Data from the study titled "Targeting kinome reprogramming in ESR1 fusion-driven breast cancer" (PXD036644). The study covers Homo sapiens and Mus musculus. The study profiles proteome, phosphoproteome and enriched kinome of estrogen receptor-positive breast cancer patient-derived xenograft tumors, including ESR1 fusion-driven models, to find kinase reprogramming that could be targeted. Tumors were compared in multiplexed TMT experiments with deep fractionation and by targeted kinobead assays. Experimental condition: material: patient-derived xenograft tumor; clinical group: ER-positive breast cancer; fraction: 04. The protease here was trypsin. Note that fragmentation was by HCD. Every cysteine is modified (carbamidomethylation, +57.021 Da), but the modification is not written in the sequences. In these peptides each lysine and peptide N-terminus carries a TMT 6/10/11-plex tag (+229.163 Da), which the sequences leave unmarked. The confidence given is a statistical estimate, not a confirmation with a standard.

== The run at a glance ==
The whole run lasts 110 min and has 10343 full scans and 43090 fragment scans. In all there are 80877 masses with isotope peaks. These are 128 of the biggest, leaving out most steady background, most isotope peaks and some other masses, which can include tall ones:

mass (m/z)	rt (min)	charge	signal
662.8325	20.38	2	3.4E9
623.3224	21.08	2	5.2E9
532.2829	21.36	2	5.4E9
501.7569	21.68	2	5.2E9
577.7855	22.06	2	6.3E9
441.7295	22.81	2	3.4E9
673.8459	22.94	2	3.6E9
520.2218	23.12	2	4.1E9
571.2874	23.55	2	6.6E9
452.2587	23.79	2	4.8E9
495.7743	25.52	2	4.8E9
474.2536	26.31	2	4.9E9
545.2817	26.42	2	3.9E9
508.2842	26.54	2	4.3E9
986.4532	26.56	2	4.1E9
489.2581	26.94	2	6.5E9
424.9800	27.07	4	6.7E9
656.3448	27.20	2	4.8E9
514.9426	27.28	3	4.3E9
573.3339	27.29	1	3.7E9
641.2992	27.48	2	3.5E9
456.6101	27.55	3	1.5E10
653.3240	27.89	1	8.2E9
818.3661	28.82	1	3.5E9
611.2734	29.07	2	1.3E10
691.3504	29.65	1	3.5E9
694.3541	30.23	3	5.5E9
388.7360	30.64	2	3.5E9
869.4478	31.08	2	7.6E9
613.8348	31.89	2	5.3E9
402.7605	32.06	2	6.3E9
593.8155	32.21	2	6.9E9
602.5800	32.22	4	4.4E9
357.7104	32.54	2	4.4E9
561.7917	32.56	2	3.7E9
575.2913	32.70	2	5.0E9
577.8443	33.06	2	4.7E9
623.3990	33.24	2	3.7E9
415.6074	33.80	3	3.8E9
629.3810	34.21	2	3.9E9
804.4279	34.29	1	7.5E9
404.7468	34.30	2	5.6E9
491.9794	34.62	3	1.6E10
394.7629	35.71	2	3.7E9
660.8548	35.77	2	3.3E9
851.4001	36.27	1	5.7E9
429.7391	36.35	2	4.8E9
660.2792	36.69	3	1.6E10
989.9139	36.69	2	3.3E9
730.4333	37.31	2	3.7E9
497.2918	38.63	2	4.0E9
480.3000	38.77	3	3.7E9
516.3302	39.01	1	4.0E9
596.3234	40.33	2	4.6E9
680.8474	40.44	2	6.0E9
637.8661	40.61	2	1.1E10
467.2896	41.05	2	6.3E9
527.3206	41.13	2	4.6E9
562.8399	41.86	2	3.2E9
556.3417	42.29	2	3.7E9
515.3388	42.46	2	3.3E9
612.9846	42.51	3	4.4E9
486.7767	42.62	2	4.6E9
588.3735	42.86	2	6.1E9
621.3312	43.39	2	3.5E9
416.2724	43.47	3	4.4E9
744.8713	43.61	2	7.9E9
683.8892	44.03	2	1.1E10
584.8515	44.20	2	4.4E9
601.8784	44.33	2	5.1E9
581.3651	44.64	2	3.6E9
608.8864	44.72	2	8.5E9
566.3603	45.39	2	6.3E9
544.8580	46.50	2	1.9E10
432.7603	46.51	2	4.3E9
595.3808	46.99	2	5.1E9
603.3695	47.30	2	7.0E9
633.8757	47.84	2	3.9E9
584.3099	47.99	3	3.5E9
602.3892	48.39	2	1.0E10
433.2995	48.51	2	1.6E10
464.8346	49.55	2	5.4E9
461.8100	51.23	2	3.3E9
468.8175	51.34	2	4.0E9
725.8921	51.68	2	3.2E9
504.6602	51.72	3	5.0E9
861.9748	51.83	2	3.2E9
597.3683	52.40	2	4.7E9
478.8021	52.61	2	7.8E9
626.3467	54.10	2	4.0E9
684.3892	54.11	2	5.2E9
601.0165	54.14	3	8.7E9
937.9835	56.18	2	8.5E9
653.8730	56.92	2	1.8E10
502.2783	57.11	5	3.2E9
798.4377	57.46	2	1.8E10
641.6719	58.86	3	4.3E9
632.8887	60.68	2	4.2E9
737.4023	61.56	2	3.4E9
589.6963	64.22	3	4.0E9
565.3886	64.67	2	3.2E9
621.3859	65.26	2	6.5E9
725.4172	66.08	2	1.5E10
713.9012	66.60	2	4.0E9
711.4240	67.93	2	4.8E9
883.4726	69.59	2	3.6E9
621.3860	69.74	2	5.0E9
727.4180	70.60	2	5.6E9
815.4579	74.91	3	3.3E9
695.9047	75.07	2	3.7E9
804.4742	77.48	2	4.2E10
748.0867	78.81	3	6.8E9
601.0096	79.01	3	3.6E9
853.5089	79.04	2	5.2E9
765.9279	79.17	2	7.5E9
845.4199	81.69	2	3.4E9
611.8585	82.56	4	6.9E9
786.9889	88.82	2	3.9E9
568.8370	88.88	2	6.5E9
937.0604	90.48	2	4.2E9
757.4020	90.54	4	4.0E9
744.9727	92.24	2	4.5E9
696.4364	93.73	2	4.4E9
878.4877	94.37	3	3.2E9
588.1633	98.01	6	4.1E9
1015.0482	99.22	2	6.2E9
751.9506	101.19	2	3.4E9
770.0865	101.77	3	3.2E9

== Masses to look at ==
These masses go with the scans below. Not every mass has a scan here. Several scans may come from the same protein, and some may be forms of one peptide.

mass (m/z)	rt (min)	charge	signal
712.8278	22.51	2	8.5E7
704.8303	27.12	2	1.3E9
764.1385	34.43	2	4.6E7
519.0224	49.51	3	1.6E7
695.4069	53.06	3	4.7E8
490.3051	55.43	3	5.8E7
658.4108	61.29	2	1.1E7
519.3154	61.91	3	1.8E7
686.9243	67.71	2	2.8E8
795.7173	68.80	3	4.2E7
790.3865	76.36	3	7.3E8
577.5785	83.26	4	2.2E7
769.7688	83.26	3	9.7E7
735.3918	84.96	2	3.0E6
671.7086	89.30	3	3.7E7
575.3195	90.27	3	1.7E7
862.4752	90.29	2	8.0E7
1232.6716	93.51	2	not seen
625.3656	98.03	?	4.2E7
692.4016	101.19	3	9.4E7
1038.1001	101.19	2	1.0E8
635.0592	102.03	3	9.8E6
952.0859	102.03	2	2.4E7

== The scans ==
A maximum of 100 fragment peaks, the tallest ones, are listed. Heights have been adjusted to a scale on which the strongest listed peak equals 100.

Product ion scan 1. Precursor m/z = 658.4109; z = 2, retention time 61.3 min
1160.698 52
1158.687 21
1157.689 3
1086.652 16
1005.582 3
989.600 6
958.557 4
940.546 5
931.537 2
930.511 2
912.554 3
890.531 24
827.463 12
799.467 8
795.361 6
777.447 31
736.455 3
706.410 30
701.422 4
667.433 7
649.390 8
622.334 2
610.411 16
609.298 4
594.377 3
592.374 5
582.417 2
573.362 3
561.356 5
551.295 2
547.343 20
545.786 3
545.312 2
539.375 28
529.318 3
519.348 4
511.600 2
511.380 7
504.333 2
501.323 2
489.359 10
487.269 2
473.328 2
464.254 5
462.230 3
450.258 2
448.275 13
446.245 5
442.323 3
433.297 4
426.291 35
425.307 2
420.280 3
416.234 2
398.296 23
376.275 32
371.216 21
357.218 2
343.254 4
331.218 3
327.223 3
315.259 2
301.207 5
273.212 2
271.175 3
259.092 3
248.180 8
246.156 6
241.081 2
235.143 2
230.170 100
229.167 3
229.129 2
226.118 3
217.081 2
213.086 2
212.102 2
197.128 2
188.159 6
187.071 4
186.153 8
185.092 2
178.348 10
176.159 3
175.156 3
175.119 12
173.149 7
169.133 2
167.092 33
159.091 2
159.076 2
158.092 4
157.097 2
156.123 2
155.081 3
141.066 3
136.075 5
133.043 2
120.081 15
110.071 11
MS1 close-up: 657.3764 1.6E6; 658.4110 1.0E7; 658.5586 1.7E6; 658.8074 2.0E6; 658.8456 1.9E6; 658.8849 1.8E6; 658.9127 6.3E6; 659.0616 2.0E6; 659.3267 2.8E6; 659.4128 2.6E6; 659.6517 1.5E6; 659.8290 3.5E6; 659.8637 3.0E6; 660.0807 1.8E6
Peptide call: PVLAGCLK [0.99]
Fragment ions:
ion	m/z
immonium C(cam)	133.04
cleaved tag	230.17
b1	327.22
y1	376.28
a2	398.30
b2	426.29
y2	489.36
a3	511.38
b3	539.38
a4	582.42
b4	610.41
y3	649.39
b5	667.43
y4	706.41
y5	777.45
a6	799.47
b6	827.46
y6	890.53
a7	912.55
b7	940.55
y7	989.60

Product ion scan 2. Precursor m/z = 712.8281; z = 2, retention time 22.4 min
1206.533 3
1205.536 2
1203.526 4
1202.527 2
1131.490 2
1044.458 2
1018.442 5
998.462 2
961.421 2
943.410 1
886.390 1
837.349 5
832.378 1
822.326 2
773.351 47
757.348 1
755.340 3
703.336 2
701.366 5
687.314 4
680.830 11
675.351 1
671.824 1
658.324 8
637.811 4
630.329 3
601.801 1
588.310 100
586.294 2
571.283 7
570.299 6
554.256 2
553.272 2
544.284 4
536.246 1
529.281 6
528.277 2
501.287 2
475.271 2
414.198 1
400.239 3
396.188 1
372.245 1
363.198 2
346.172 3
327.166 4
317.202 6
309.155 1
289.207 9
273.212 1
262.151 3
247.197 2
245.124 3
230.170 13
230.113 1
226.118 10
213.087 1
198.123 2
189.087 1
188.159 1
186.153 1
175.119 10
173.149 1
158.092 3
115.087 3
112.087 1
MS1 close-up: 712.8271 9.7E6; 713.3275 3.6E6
Peptide call: SM(+15.99)EEDPQTSR [0.99]
Fragment ions:
ion	m/z
immonium R-NH3	112.09
y1-NH3	158.09
y1	175.12
TS internal	189.09
PQ-CO internal	198.12
DP internal	213.09
PQ internal	226.12
QT internal	230.11
cleaved tag	230.17
y2-NH3	245.12
y2	262.15
a1	289.21
PQT-H2O internal	309.16
b1	317.20
PQT internal	327.17
y3-NH3	346.17
y3	363.20
b2-CH4SO	400.24
PQTS internal	414.20
b3-CH4SO	529.28
y5-H2O	570.30
y5-NH3	571.28
y5	588.31
b4-CH4SO	658.32
precursor-CH4SO++	680.83
y6	703.34
b5-CH4SO	773.35
y7	832.38
b5	837.35
y8-H2O	943.41
y8	961.42
b7-CH4SO	998.46
b7-H2O	1044.46

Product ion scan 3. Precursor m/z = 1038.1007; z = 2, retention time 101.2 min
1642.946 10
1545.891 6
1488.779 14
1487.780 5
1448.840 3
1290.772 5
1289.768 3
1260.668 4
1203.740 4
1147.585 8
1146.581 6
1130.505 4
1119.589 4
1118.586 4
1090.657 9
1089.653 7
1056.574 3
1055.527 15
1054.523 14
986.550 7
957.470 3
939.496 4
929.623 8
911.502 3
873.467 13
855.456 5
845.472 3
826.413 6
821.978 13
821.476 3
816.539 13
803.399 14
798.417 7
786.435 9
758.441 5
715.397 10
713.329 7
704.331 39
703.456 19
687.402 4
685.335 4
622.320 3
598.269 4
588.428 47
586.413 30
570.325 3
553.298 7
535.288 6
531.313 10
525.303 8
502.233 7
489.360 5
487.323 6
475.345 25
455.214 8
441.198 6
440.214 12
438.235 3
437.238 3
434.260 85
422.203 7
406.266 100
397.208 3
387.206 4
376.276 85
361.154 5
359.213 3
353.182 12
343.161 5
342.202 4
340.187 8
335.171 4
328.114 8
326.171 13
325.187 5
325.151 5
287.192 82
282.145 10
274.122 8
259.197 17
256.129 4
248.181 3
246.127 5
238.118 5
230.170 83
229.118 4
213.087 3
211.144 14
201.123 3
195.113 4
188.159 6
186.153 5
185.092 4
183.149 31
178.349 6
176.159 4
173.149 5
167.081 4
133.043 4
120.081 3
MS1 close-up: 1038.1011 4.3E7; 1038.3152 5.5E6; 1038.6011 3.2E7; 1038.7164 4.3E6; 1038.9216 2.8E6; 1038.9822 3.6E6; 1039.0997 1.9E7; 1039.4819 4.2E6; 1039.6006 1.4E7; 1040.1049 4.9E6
Peptide call: GFPPSASLCLLDLVK [0.99]
Fragment ions:
ion	m/z
immonium F	120.08
immonium C(cam)	133.04
PS-H2O internal	167.08
PS internal	185.09
PP internal	195.11
SL internal	201.12
LD internal	229.12
cleaved tag	230.17
PSA-H2O internal	238.12
LC-CO internal	246.13
PSA internal	256.13
a1	259.20
LC internal	274.12
PPS internal	282.15
b1	287.19
LLD internal	342.20
PSAS internal	343.16
PPSA internal	353.18
SLC internal	361.15
y1	376.28
LCL internal	387.21
a2	406.27
b2	434.26
PPSAS internal	440.21
y2	475.35
CLLD internal	502.23
b3	531.31
PPSASL internal	553.30
y3	588.43
a5	687.40
y4	703.46
b5	715.40
a6	758.44
b6	786.44
y5	816.54
y13++	821.48
a7	845.47
b7-H2O	855.46
b7	873.47
y6	929.62
b8	986.55
y7	1089.65
y7 iso1	1090.66
a9	1118.59
a9 iso1	1119.59
b9	1146.58
b9 iso1	1147.59
y9	1289.77
b12	1487.78

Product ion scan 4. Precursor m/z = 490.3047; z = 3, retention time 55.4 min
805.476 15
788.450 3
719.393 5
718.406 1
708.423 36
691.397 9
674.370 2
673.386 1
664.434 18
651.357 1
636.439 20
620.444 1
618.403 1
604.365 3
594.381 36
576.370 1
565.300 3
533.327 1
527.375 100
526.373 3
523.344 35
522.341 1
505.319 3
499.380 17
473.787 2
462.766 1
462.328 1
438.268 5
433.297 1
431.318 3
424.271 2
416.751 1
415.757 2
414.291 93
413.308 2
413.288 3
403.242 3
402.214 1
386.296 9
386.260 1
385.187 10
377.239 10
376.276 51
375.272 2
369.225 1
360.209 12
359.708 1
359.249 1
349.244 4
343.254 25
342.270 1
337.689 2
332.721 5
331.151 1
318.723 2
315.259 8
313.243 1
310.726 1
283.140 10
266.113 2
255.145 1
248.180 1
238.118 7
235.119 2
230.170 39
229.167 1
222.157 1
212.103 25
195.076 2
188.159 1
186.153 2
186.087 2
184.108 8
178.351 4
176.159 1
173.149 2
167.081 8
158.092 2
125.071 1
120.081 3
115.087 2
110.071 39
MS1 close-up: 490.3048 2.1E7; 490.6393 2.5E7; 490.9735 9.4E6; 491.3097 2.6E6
Peptide call: LALHPNAFK [0.99]
Fragment ions:
ion	m/z
immonium H	110.07
immonium F	120.08
NA-CO internal	158.09
PN-CO internal	184.11
NA internal	186.09
PN internal	212.10
cleaved tag	230.17
HP internal	235.12
PNA internal	283.14
a1	315.26
b4++	332.72
b1	343.25
y1-NH3	359.25
y1	376.28
a2	386.30
y5++	403.24
b2	414.29
b6++	438.27
b7++	473.79
a3	499.38
y2	523.34
b3	527.38
y3-H2O	576.37
y3	594.38
a4	636.44
b4	664.43
y4-NH3	691.40
y4	708.42
y5-NH3	788.45
y5	805.48

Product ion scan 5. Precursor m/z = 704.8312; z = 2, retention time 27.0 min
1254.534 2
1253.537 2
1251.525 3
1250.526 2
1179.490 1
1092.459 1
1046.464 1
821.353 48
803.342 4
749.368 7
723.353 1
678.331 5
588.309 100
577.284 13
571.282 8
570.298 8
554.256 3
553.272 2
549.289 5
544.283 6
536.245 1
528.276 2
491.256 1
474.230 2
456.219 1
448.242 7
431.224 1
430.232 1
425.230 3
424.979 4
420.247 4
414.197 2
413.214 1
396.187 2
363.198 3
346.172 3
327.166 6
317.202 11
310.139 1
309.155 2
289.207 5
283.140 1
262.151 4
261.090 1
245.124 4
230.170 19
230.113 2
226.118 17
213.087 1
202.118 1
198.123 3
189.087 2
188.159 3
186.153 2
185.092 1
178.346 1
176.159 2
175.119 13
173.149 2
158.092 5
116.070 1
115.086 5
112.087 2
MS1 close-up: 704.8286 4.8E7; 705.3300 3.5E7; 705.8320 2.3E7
Relative to scan 2, the neutral mass is about 15.99 Da lighter. Shared peaks include that scan's b1, y1, y2, y3 and y5. Moved by the same mass: scan 2's b5 to 821.35.
Peptide call: SMEEDPQTSR [0.99]
Fragment ions:
ion	m/z
immonium R-NH3	112.09
y1-NH3	158.09
y1	175.12
DP-CO internal	185.09
TS internal	189.09
PQ-CO internal	198.12
QT-CO internal	202.12
DP internal	213.09
PQ internal	226.12
QT internal	230.11
cleaved tag	230.17
y2-NH3	245.12
ME internal	261.09
y2	262.15
a1	289.21
PQT-H2O internal	309.16
b1	317.20
PQT internal	327.17
y3-NH3	346.17
y3	363.20
PQTS internal	414.20
a2	420.25
b2-H2O	430.23
b2	448.24
y4-NH3	474.23
y4	491.26
a3	549.29
y5-H2O	570.30
y5-NH3	571.28
b3	577.28
y5	588.31
b5-H2O	803.34
b5	821.35
b7	1046.46
y9	1092.46

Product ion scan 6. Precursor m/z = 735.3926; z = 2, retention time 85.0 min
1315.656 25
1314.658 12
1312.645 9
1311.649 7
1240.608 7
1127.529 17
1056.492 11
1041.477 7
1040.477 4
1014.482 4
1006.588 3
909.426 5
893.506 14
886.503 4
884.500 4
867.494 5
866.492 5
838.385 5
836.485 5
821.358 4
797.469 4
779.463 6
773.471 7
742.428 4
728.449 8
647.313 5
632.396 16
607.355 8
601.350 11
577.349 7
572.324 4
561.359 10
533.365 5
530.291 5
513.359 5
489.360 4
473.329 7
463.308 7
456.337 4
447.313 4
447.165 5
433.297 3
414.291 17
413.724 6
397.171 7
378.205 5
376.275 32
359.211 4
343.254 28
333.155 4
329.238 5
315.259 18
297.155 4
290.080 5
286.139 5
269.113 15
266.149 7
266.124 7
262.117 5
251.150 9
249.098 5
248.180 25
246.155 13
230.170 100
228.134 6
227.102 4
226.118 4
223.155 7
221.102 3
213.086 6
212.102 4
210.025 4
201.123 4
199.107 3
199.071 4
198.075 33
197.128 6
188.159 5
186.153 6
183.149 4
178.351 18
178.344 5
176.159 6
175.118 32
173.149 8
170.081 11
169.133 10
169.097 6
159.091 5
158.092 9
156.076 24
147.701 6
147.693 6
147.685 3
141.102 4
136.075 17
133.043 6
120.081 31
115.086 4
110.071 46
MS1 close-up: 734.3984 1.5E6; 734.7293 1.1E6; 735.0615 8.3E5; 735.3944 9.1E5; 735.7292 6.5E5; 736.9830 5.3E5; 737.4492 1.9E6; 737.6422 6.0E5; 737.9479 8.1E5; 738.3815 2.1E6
Peptide call: LAFAFGGLCER [0.99]
Fragment ions:
ion	m/z
immonium F	120.08
immonium C(cam)	133.04
y1-NH3	158.09
y1	175.12
GGL internal	228.13
cleaved tag	230.17
FGG internal	262.12
a1	315.26
AFGG internal	333.16
b1	343.25
b2	414.29
y3-NH3	447.17
a3	533.37
b3	561.36
b4	632.40
b5	779.46
y7-NH3	821.36
b6	836.49
y7	838.39
b7	893.51
y8	909.43
b8	1006.59
y9	1056.49
y10	1127.53

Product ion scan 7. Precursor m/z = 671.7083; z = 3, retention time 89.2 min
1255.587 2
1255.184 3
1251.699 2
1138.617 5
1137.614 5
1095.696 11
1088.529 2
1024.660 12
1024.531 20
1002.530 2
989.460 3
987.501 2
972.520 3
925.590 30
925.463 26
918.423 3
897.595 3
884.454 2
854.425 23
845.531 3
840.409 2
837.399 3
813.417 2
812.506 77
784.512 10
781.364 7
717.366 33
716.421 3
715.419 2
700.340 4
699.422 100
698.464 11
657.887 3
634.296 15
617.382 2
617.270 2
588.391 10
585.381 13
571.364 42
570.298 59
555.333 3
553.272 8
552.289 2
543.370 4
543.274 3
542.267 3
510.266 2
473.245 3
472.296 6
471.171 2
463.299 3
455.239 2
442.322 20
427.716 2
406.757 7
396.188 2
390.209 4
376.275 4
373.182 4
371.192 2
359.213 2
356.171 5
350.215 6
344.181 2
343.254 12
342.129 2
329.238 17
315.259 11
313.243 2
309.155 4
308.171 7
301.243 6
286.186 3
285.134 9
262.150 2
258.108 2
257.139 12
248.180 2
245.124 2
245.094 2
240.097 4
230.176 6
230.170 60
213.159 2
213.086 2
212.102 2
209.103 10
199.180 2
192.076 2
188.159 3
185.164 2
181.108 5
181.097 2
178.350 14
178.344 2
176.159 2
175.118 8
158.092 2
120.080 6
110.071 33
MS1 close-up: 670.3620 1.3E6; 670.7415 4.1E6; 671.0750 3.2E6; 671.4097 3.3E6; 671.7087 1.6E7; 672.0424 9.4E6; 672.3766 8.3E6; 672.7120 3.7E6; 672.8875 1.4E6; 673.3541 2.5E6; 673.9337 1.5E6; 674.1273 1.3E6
Peptide call: VLEQLIVAHFPM(+15.99)QSR [0.99]
Fragment ions:
ion	m/z
immonium H	110.07
immonium F	120.08
y1-NH3	158.09
y1	175.12
AH-CO internal	181.11
IV-CO internal	185.16
AH internal	209.10
IV internal	213.16
cleaved tag	230.17
EQ-H2O internal	240.10
PM(+15.99) internal	245.09
y2-NH3	245.12
HF-CO internal	257.14
EQ internal	258.11
y2	262.15
HF internal	285.13
a1	301.24
VAH internal	308.17
b1	329.24
AHF internal	356.17
LEQ internal	371.19
y3-NH3	373.18
y3	390.21
b2	442.32
VAHF internal	455.24
y4-CH4SO	473.25
a3	543.37
y5-CH4SO	570.30
b3	571.36
y5-NH3	617.27
y5	634.30
b4	699.42
y6-CH4SO	717.37
y6	781.36
a5	784.51
b5	812.51
y7-CH4SO	854.43
a6	897.60
y7	918.42
y8-CH4SO	925.46
b6	925.59
y8	989.46
y9-CH4SO	1024.53
b7	1024.66
y9	1088.53
b8	1095.70
y10-CH4SO	1137.61
y10-CH4SO iso1	1138.62

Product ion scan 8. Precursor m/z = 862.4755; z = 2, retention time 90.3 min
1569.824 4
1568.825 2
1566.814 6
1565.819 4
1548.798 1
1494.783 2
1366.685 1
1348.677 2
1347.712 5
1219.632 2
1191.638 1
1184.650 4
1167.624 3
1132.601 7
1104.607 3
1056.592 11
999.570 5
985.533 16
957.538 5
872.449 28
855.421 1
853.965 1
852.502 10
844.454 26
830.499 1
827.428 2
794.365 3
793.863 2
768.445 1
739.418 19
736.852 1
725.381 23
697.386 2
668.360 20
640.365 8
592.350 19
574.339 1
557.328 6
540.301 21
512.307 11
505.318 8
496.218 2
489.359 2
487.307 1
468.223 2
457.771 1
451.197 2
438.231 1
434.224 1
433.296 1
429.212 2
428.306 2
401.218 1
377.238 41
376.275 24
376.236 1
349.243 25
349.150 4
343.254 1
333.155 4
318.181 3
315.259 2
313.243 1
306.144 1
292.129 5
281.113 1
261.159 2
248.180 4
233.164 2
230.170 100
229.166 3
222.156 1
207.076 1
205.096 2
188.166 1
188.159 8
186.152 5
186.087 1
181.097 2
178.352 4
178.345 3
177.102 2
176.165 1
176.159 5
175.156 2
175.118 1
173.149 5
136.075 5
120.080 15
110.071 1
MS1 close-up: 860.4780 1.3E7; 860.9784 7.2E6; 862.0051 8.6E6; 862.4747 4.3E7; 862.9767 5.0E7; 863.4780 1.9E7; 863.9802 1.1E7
Peptide call: FYQGFLFSEK [0.99]
Fragment ions:
ion	m/z
immonium F	120.08
immonium Y	136.08
GF-CO internal	177.10
QG internal	186.09
GF internal	205.10
cleaved tag	230.17
FL-CO internal	233.16
FL internal	261.16
YQ internal	292.13
GFL internal	318.18
QGF internal	333.16
YQG internal	349.15
a1	349.24
y1	376.28
b1	377.24
y2-H2O	487.31
YQGF internal	496.22
y2	505.32
a2	512.31
b2	540.30
y3-H2O	574.34
y3	592.35
a3	640.37
b3	668.36
a4	697.39
b4	725.38
y4	739.42
a5	844.45
y5	852.50
precursor-NH3++	853.97
b5-NH3	855.42
b5	872.45
a6	957.54
b6	985.53
y6	999.57
y7	1056.59
a7	1104.61
b7	1132.60
y8-NH3	1167.62
y8	1184.65
a8	1191.64
b8	1219.63
y9	1347.71
b9	1348.68

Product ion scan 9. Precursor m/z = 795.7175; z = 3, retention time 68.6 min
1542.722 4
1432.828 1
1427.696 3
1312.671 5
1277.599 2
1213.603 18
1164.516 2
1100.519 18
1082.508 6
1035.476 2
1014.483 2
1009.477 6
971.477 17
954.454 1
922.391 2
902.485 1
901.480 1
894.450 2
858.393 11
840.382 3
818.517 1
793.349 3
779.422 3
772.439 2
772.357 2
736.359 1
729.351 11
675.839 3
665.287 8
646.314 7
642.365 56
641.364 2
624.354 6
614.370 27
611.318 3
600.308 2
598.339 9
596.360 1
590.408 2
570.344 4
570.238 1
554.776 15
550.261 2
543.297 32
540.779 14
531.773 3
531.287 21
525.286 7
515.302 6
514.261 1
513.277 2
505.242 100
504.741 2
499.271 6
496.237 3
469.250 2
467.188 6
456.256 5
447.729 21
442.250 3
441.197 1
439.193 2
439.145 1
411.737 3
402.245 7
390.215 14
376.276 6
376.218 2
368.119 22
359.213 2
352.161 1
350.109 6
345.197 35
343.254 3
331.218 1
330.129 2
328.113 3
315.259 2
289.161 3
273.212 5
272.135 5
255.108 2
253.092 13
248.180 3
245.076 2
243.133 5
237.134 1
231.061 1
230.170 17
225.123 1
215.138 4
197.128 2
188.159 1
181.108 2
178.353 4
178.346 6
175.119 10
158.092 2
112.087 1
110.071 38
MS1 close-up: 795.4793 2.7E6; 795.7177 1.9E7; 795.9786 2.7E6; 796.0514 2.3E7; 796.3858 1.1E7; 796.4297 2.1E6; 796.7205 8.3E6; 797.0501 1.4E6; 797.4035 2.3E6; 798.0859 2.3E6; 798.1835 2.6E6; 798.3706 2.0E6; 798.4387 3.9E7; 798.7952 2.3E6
Peptide call: DPTVHDDVLELEM(+15.99)DELNR [0.99]
Fragment ions:
ion	m/z
immonium H	110.07
immonium R-NH3	112.09
y1-NH3	158.09
y1	175.12
LE-CO internal	215.14
LE-H2O internal	225.12
cleaved tag	230.17
DD internal	231.06
VH internal	237.13
LE internal	243.13
DE internal	245.08
HD internal	253.09
y2-NH3	272.14
y2	289.16
DDV internal	330.13
b1	345.20
VHD internal	352.16
HDD internal	368.12
b5++	390.22
y3	402.25
b2	442.25
b6++	447.73
VHDD internal	467.19
b7-H2O++	496.24
b7++	505.24
y4-H2O	513.28
y4-NH3	514.26
a3	515.30
b3-H2O	525.29
y4	531.29
b3	543.30
PTVHD internal	550.26
b8++	554.78
b9++	611.32
a4	614.37
b4-H2O	624.35
b4	642.37
y5	646.31
PTVHDD internal	665.29
b10++	675.84
y6-CH4SO	729.35
b5	779.42
y6	793.35
y7-CH4SO	858.39
b6	894.45
y7	922.39
y8-CH4SO	971.48
b7	1009.48
y8	1035.48
y9-CH4SO	1100.52
y9	1164.52
y10-CH4SO	1213.60
y10	1277.60
y11-CH4SO	1312.67
y12-CH4SO	1427.70
y13-CH4SO	1542.72
Likely also present: LLSNDEVTIK/2 at m/z 795.48, with y1 376.28, y3 590.41, b5 772.44, y5 818.52, b6 901.48

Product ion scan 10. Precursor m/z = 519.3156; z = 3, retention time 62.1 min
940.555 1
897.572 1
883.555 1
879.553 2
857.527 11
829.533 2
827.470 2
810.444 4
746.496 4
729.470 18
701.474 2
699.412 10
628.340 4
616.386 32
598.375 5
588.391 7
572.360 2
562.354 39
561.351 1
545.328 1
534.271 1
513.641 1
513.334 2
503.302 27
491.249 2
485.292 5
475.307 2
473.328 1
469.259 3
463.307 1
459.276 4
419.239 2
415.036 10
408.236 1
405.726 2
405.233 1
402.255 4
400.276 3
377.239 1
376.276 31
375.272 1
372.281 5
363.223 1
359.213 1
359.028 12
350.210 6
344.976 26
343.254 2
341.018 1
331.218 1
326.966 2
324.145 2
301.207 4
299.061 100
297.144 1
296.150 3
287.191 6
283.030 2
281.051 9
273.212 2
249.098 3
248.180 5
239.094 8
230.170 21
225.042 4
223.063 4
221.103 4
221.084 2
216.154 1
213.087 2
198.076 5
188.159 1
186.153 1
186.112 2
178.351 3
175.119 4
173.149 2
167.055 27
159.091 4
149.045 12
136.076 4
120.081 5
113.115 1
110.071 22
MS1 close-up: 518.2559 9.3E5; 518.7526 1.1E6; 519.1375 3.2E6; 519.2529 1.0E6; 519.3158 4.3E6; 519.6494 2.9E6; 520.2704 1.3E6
Peptide call: ATTILQHWK [0.99]
Fragment ions:
ion	m/z
immonium H	110.07
immonium W	159.09
cleaved tag	230.17
a1	273.21
b1	301.21
y3++	350.21
y1	376.28
b2	402.26
y4-NH3++	405.73
a3	475.31
b3-H2O	485.29
b3	503.30
precursor-NH3+++	513.64
y2-NH3	545.33
y2	562.35
a4	588.39
b4-H2O	598.38
b4	616.39
y3	699.41
a5	701.47
b5	729.47
y4-NH3	810.44
y4	827.47
a6	829.53
b6	857.53
y5	940.56

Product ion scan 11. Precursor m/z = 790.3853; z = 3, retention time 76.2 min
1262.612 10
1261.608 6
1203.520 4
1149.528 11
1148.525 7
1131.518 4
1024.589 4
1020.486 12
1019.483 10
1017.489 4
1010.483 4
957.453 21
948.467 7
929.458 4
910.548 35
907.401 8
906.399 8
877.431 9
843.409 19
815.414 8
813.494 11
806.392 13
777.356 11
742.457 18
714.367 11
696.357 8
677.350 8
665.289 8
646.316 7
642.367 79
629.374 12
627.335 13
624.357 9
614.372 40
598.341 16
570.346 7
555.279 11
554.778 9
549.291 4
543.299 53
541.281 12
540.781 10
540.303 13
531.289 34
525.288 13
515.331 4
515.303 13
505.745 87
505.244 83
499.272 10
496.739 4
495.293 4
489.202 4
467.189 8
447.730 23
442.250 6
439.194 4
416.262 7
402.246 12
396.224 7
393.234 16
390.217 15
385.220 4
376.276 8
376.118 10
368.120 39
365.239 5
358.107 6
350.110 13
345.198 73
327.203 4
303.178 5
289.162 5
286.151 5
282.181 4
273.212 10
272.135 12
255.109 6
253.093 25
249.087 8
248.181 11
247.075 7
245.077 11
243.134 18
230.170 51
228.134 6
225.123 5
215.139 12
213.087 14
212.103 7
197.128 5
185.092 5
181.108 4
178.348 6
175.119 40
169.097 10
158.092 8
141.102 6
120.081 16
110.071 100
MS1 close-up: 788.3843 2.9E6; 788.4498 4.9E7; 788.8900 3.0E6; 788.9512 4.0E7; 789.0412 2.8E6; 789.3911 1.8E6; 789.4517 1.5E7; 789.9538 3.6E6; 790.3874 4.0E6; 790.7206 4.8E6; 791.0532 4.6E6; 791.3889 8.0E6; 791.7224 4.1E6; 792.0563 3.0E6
Compared with scan 9, the neutral mass is about 16.00 Da lighter. The peaks in common include that scan's b6++, b7++, b8++, y1, y2, y3, y4 and y5. Moved by the same mass: that scan's y6 to 777.36, y7 to 906.40, y8 to 1019.48, y9 to 1148.53, y10 to 1261.61.
Peptide call: DPTVHDDVLELEMDELNR [0.99]
Fragment ions:
ion	m/z
immonium H	110.07
y1-NH3	158.09
y1	175.12
LE-CO internal	215.14
LE-H2O internal	225.12
LN internal	228.13
cleaved tag	230.17
LE internal	243.13
DE internal	245.08
MD internal	247.08
HD internal	253.09
y2-NH3	272.14
y2	289.16
b1	345.20
EMD-H2O internal	358.11
HDD internal	368.12
EMD internal	376.12
y3-NH3	385.22
b5++	390.22
y3	402.25
b2	442.25
b6++	447.73
VHDD internal	467.19
LEMD internal	489.20
b7++	505.24
b7++ iso1	505.75
a3	515.30
b3-H2O	525.29
y4	531.29
b3	543.30
b8++	554.78
b8++ iso1	555.28
a4	614.37
b4-H2O	624.36
b4	642.37
y5	646.32
PTVHDD internal	665.29
y6	777.36
y7	906.40
y7 iso1	907.40
y8	1019.48
y8 iso1	1020.49
y9	1148.53
y10	1261.61

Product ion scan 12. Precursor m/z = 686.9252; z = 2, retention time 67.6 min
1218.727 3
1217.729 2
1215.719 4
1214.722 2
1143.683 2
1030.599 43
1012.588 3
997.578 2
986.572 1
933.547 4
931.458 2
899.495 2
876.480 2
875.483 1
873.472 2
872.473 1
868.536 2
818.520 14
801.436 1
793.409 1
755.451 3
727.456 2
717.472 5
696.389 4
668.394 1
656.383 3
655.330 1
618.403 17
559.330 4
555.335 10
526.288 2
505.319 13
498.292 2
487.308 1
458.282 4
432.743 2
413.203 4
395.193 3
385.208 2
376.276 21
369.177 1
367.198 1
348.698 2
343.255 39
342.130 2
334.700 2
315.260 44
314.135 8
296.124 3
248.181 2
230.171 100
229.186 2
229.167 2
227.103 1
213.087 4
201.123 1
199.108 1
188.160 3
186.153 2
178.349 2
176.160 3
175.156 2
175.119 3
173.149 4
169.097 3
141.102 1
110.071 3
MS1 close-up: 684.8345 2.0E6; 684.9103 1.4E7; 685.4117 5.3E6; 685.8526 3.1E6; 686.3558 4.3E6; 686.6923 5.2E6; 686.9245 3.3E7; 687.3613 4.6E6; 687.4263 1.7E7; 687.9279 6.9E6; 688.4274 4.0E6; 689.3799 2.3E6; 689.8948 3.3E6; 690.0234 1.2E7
Peptide call: IPDTVLEK [0.50]; LPDTVLEK [0.50]
Fragment ions, assuming the first:
ion	m/z
TV internal	201.12
PD internal	213.09
cleaved tag	230.17
PDT-H2O internal	296.12
PDT internal	314.14
a1	315.26
b1	343.26
y1	376.28
PDTV internal	413.20
y2-H2O	487.31
y2	505.32
PDTVL internal	526.29
b3	555.34
y3	618.40
PDTVLE internal	655.33
b4	656.38
y4	717.47
a5	727.46
b5	755.45
y5	818.52
b6	868.54
y6	933.55
b7	997.58
y7-H2O	1012.59
y7	1030.60

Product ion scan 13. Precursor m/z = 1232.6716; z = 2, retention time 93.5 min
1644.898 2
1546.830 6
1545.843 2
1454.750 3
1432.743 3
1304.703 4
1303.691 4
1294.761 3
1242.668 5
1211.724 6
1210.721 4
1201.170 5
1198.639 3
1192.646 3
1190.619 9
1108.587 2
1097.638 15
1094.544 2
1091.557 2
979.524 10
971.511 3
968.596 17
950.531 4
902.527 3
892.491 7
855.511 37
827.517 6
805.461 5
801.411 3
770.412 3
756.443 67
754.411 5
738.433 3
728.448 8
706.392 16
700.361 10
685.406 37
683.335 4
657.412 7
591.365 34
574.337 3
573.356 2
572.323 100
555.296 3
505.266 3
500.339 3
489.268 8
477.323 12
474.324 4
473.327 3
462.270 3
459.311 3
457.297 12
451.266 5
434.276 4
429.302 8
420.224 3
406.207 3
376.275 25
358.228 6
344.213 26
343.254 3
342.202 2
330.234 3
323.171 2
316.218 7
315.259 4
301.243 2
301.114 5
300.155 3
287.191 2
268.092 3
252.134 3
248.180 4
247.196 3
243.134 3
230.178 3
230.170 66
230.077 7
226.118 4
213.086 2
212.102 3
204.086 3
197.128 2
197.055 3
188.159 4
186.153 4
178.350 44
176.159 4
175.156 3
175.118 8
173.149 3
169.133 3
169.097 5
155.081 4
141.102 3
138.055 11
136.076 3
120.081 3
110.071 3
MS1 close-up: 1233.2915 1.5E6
Peptide call: NLDLAVLELM(+15.99)QSSVDNTK [0.99]
Fragment ions:
ion	m/z
DN internal	230.08
cleaved tag	230.17
LE internal	243.13
DLA internal	300.16
a1	316.22
LDL internal	342.20
b1	344.21
y1	376.28
a2	429.30
b2	457.30
y2-H2O	459.31
y2	477.32
b3-NH3	555.30
b3	572.32
y3-H2O	573.36
y3-NH3	574.34
y3	591.37
a4	657.41
b4	685.41
y4	706.39
a5	728.45
b5-H2O	738.43
b5	756.44
y5	805.46
a6	827.52
b6	855.51
y6	892.49
b7	968.60
y7	979.52
b8	1097.64
y9-CH4SO	1190.62
b9	1210.72
b9 iso1	1211.72
y11-CH4SO	1432.74
y13-CH4SO	1644.90

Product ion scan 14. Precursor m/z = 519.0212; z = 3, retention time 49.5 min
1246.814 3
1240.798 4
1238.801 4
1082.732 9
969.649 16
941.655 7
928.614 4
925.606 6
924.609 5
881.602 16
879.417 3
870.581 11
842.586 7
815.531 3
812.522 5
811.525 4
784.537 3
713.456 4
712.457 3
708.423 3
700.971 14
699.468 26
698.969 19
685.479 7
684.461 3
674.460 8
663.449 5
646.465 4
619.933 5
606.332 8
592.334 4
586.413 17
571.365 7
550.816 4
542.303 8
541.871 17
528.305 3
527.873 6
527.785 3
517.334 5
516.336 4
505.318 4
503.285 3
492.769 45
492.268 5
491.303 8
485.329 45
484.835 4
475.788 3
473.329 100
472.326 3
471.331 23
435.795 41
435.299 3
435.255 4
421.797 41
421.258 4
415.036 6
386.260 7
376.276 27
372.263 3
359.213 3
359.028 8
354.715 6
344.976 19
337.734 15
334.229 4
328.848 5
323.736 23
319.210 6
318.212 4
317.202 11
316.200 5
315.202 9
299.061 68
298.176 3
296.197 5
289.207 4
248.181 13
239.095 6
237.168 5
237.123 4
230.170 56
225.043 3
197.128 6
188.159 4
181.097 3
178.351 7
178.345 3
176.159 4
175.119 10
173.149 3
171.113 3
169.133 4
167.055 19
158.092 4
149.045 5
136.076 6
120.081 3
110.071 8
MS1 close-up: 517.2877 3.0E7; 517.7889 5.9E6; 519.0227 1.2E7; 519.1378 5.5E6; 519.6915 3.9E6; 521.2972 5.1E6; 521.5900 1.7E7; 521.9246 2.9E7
Peptide call: SKPVVLPK [0.99]
Fragment ions:
ion	m/z
cleaved tag	230.17
y2++	237.17
a1	289.21
PVV internal	296.20
b1	317.20
b2++	337.73
y1	376.28
b3++	386.26
b4++	435.80
y2	473.33
b5++	485.33
b6++	541.87
y3	586.41
y7++	619.93
a2	646.47
b2	674.46
y4	685.48
a4	842.59
b4	870.58
y6	881.60
a5	941.66
b5	969.65
b6	1082.73

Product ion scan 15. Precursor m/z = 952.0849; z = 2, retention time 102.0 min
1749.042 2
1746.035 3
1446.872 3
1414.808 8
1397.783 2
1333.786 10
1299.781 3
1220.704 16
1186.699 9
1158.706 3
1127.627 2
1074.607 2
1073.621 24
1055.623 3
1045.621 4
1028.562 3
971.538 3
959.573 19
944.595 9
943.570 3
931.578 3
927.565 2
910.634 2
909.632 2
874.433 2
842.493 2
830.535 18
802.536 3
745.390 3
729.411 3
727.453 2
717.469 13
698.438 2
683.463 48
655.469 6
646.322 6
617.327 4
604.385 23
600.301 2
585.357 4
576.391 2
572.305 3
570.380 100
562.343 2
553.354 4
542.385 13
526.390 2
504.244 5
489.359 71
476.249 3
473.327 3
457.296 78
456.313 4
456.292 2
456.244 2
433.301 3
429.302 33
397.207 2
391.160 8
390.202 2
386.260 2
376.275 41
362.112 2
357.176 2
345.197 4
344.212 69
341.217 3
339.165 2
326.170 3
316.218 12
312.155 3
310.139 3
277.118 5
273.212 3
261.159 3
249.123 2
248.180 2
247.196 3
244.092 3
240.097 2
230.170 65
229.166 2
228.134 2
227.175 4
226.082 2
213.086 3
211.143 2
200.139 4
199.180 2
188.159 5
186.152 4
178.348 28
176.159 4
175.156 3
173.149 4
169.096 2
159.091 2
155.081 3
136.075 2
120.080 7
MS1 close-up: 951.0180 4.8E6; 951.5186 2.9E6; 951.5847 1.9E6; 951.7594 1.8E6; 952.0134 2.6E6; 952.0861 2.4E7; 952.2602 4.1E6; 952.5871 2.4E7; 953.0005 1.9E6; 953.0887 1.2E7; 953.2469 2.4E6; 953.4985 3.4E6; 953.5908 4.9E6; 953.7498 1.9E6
Peptide call: NLLIFENLIDLK [0.99]
Fragment ions:
ion	m/z
immonium F	120.08
LL-CO internal	199.18
NL-CO internal	200.14
EN-H2O internal	226.08
LL internal	227.18
NL internal	228.13
cleaved tag	230.17
EN internal	244.09
FE-CO internal	249.12
IF internal	261.16
FE internal	277.12
a1	316.22
ENL-H2O internal	339.17
NLI internal	341.22
b1	344.21
ENL internal	357.18
y1	376.28
IFE internal	390.20
FEN internal	391.16
a2	429.30
NLID internal	456.24
b2	457.30
y2	489.36
IFEN internal	504.24
a3	542.39
b3-NH3	553.35
b3	570.38
y3	604.39
a4	655.47
b4	683.46
y4	717.47
a5	802.54
b5	830.54
y6-NH3	927.57
a6	931.58
precursor-NH3++	943.57
y6	944.60
b6	959.57
a7	1045.62
b7	1073.62
a8	1158.71
b8	1186.70
y8	1220.70
b9	1299.78
y9	1333.79
b10-NH3	1397.78
b10	1414.81
y10	1446.87

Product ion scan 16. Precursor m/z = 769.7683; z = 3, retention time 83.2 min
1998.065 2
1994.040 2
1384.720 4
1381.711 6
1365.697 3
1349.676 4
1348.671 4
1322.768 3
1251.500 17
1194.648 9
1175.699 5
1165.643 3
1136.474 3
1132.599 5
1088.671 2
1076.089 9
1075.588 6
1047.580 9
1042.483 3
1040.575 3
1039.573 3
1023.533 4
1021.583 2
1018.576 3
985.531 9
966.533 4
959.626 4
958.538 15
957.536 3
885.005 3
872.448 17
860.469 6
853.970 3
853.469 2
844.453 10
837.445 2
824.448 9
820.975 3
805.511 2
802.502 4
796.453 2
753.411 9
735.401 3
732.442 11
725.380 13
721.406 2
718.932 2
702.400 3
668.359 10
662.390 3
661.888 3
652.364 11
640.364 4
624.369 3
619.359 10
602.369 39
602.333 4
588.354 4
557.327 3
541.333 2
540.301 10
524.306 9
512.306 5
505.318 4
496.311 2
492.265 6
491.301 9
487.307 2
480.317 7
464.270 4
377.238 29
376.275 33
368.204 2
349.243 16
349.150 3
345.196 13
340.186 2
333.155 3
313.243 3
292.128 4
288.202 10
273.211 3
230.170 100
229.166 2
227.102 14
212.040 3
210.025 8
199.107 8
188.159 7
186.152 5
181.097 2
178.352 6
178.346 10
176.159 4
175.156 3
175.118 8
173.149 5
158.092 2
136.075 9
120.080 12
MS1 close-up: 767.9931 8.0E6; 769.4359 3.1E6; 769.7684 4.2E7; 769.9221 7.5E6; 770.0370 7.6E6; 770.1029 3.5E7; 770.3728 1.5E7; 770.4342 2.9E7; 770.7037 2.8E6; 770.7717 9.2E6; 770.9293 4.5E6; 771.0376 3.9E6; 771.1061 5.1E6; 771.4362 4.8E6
Compared with scan 8, this peptide measures about 583.35 Da heavier. Recurring here: scan 8's b3, b4, b5, b6, b7, b9, y1 and y2. Shifted by that mass: that scan's y3 to 1175.70 (y6 here), y4 to 1322.77 (y7 here).
Peptide call: FYQGFLFSEKPEK [0.99]
Fragment ions:
ion	m/z
immonium F	120.08
immonium Y	136.08
cleaved tag	230.17
QGF internal	333.16
YQG internal	349.15
a1	349.24
y1	376.28
b1	377.24
y4++	480.32
y2-H2O	487.31
y2	505.32
a2	512.31
b2	540.30
y6++	588.35
y3	602.37
a3	640.36
y7++	661.89
y7++ iso1	662.39
b3	668.36
FSEK internal	721.41
b4	725.38
a5	844.45
b10++	853.47
b10++ iso1	853.97
b5	872.45
a6	957.54
y4	959.63
b6	985.53
y5	1088.67
b7	1132.60
y6	1175.70
y7	1322.77
b9	1348.67
b9 iso1	1349.68

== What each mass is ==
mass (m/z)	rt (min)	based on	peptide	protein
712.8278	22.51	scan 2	SM(+15.99)EEDPQTSR	PRKDC
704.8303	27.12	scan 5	SMEEDPQTSR	PRKDC
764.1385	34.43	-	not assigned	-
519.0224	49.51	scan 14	SKPVVLPK	PRKDC
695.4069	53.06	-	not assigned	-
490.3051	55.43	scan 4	LALHPNAFK	PRKDC
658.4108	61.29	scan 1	PVLAGCLK	PRKDC
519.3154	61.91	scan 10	ATTILQHWK	PRKDC
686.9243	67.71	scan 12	IPDTVLEK (I or L uncertain)	PRKDC
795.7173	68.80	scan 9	DPTVHDDVLELEM(+15.99)DELNR	PRKDC
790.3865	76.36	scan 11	DPTVHDDVLELEMDELNR	PRKDC
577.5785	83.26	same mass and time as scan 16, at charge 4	FYQGFLFSEKPEK	PRKDC
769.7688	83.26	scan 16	FYQGFLFSEKPEK	PRKDC
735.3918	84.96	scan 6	LAFAFGGLCER	PRKDC
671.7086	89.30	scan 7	VLEQLIVAHFPM(+15.99)QSR	PRKDC
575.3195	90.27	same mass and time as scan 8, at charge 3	FYQGFLFSEK	PRKDC
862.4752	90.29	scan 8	FYQGFLFSEK	PRKDC
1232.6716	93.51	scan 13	NLDLAVLELM(+15.99)QSSVDNTK	PRKDC
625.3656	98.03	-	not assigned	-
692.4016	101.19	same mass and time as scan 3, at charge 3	GFPPSASLCLLDLVK	PRKDC
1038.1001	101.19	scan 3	GFPPSASLCLLDLVK	PRKDC
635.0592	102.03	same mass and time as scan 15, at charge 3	NLLIFENLIDLK	PRKDC
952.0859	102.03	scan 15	NLLIFENLIDLK	PRKDC

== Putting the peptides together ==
- Scans 1, 2, 3, 4, 5, 6, 7, 8, 9, 10, 11, 12, 13, 14, 15 and 16: 14 peptides of DNA-dependent protein kinase catalytic subunit (PRKDC, P78527, Homo sapiens). These scans cover residues 166-173, 218-225, 237-246, 492-499, 1066-1074, 1156-1170, 1517-1527, 1574-1591, 1619-1627, 1713-1727, 1961-1985 and 2073-2090 of its 4128 residues.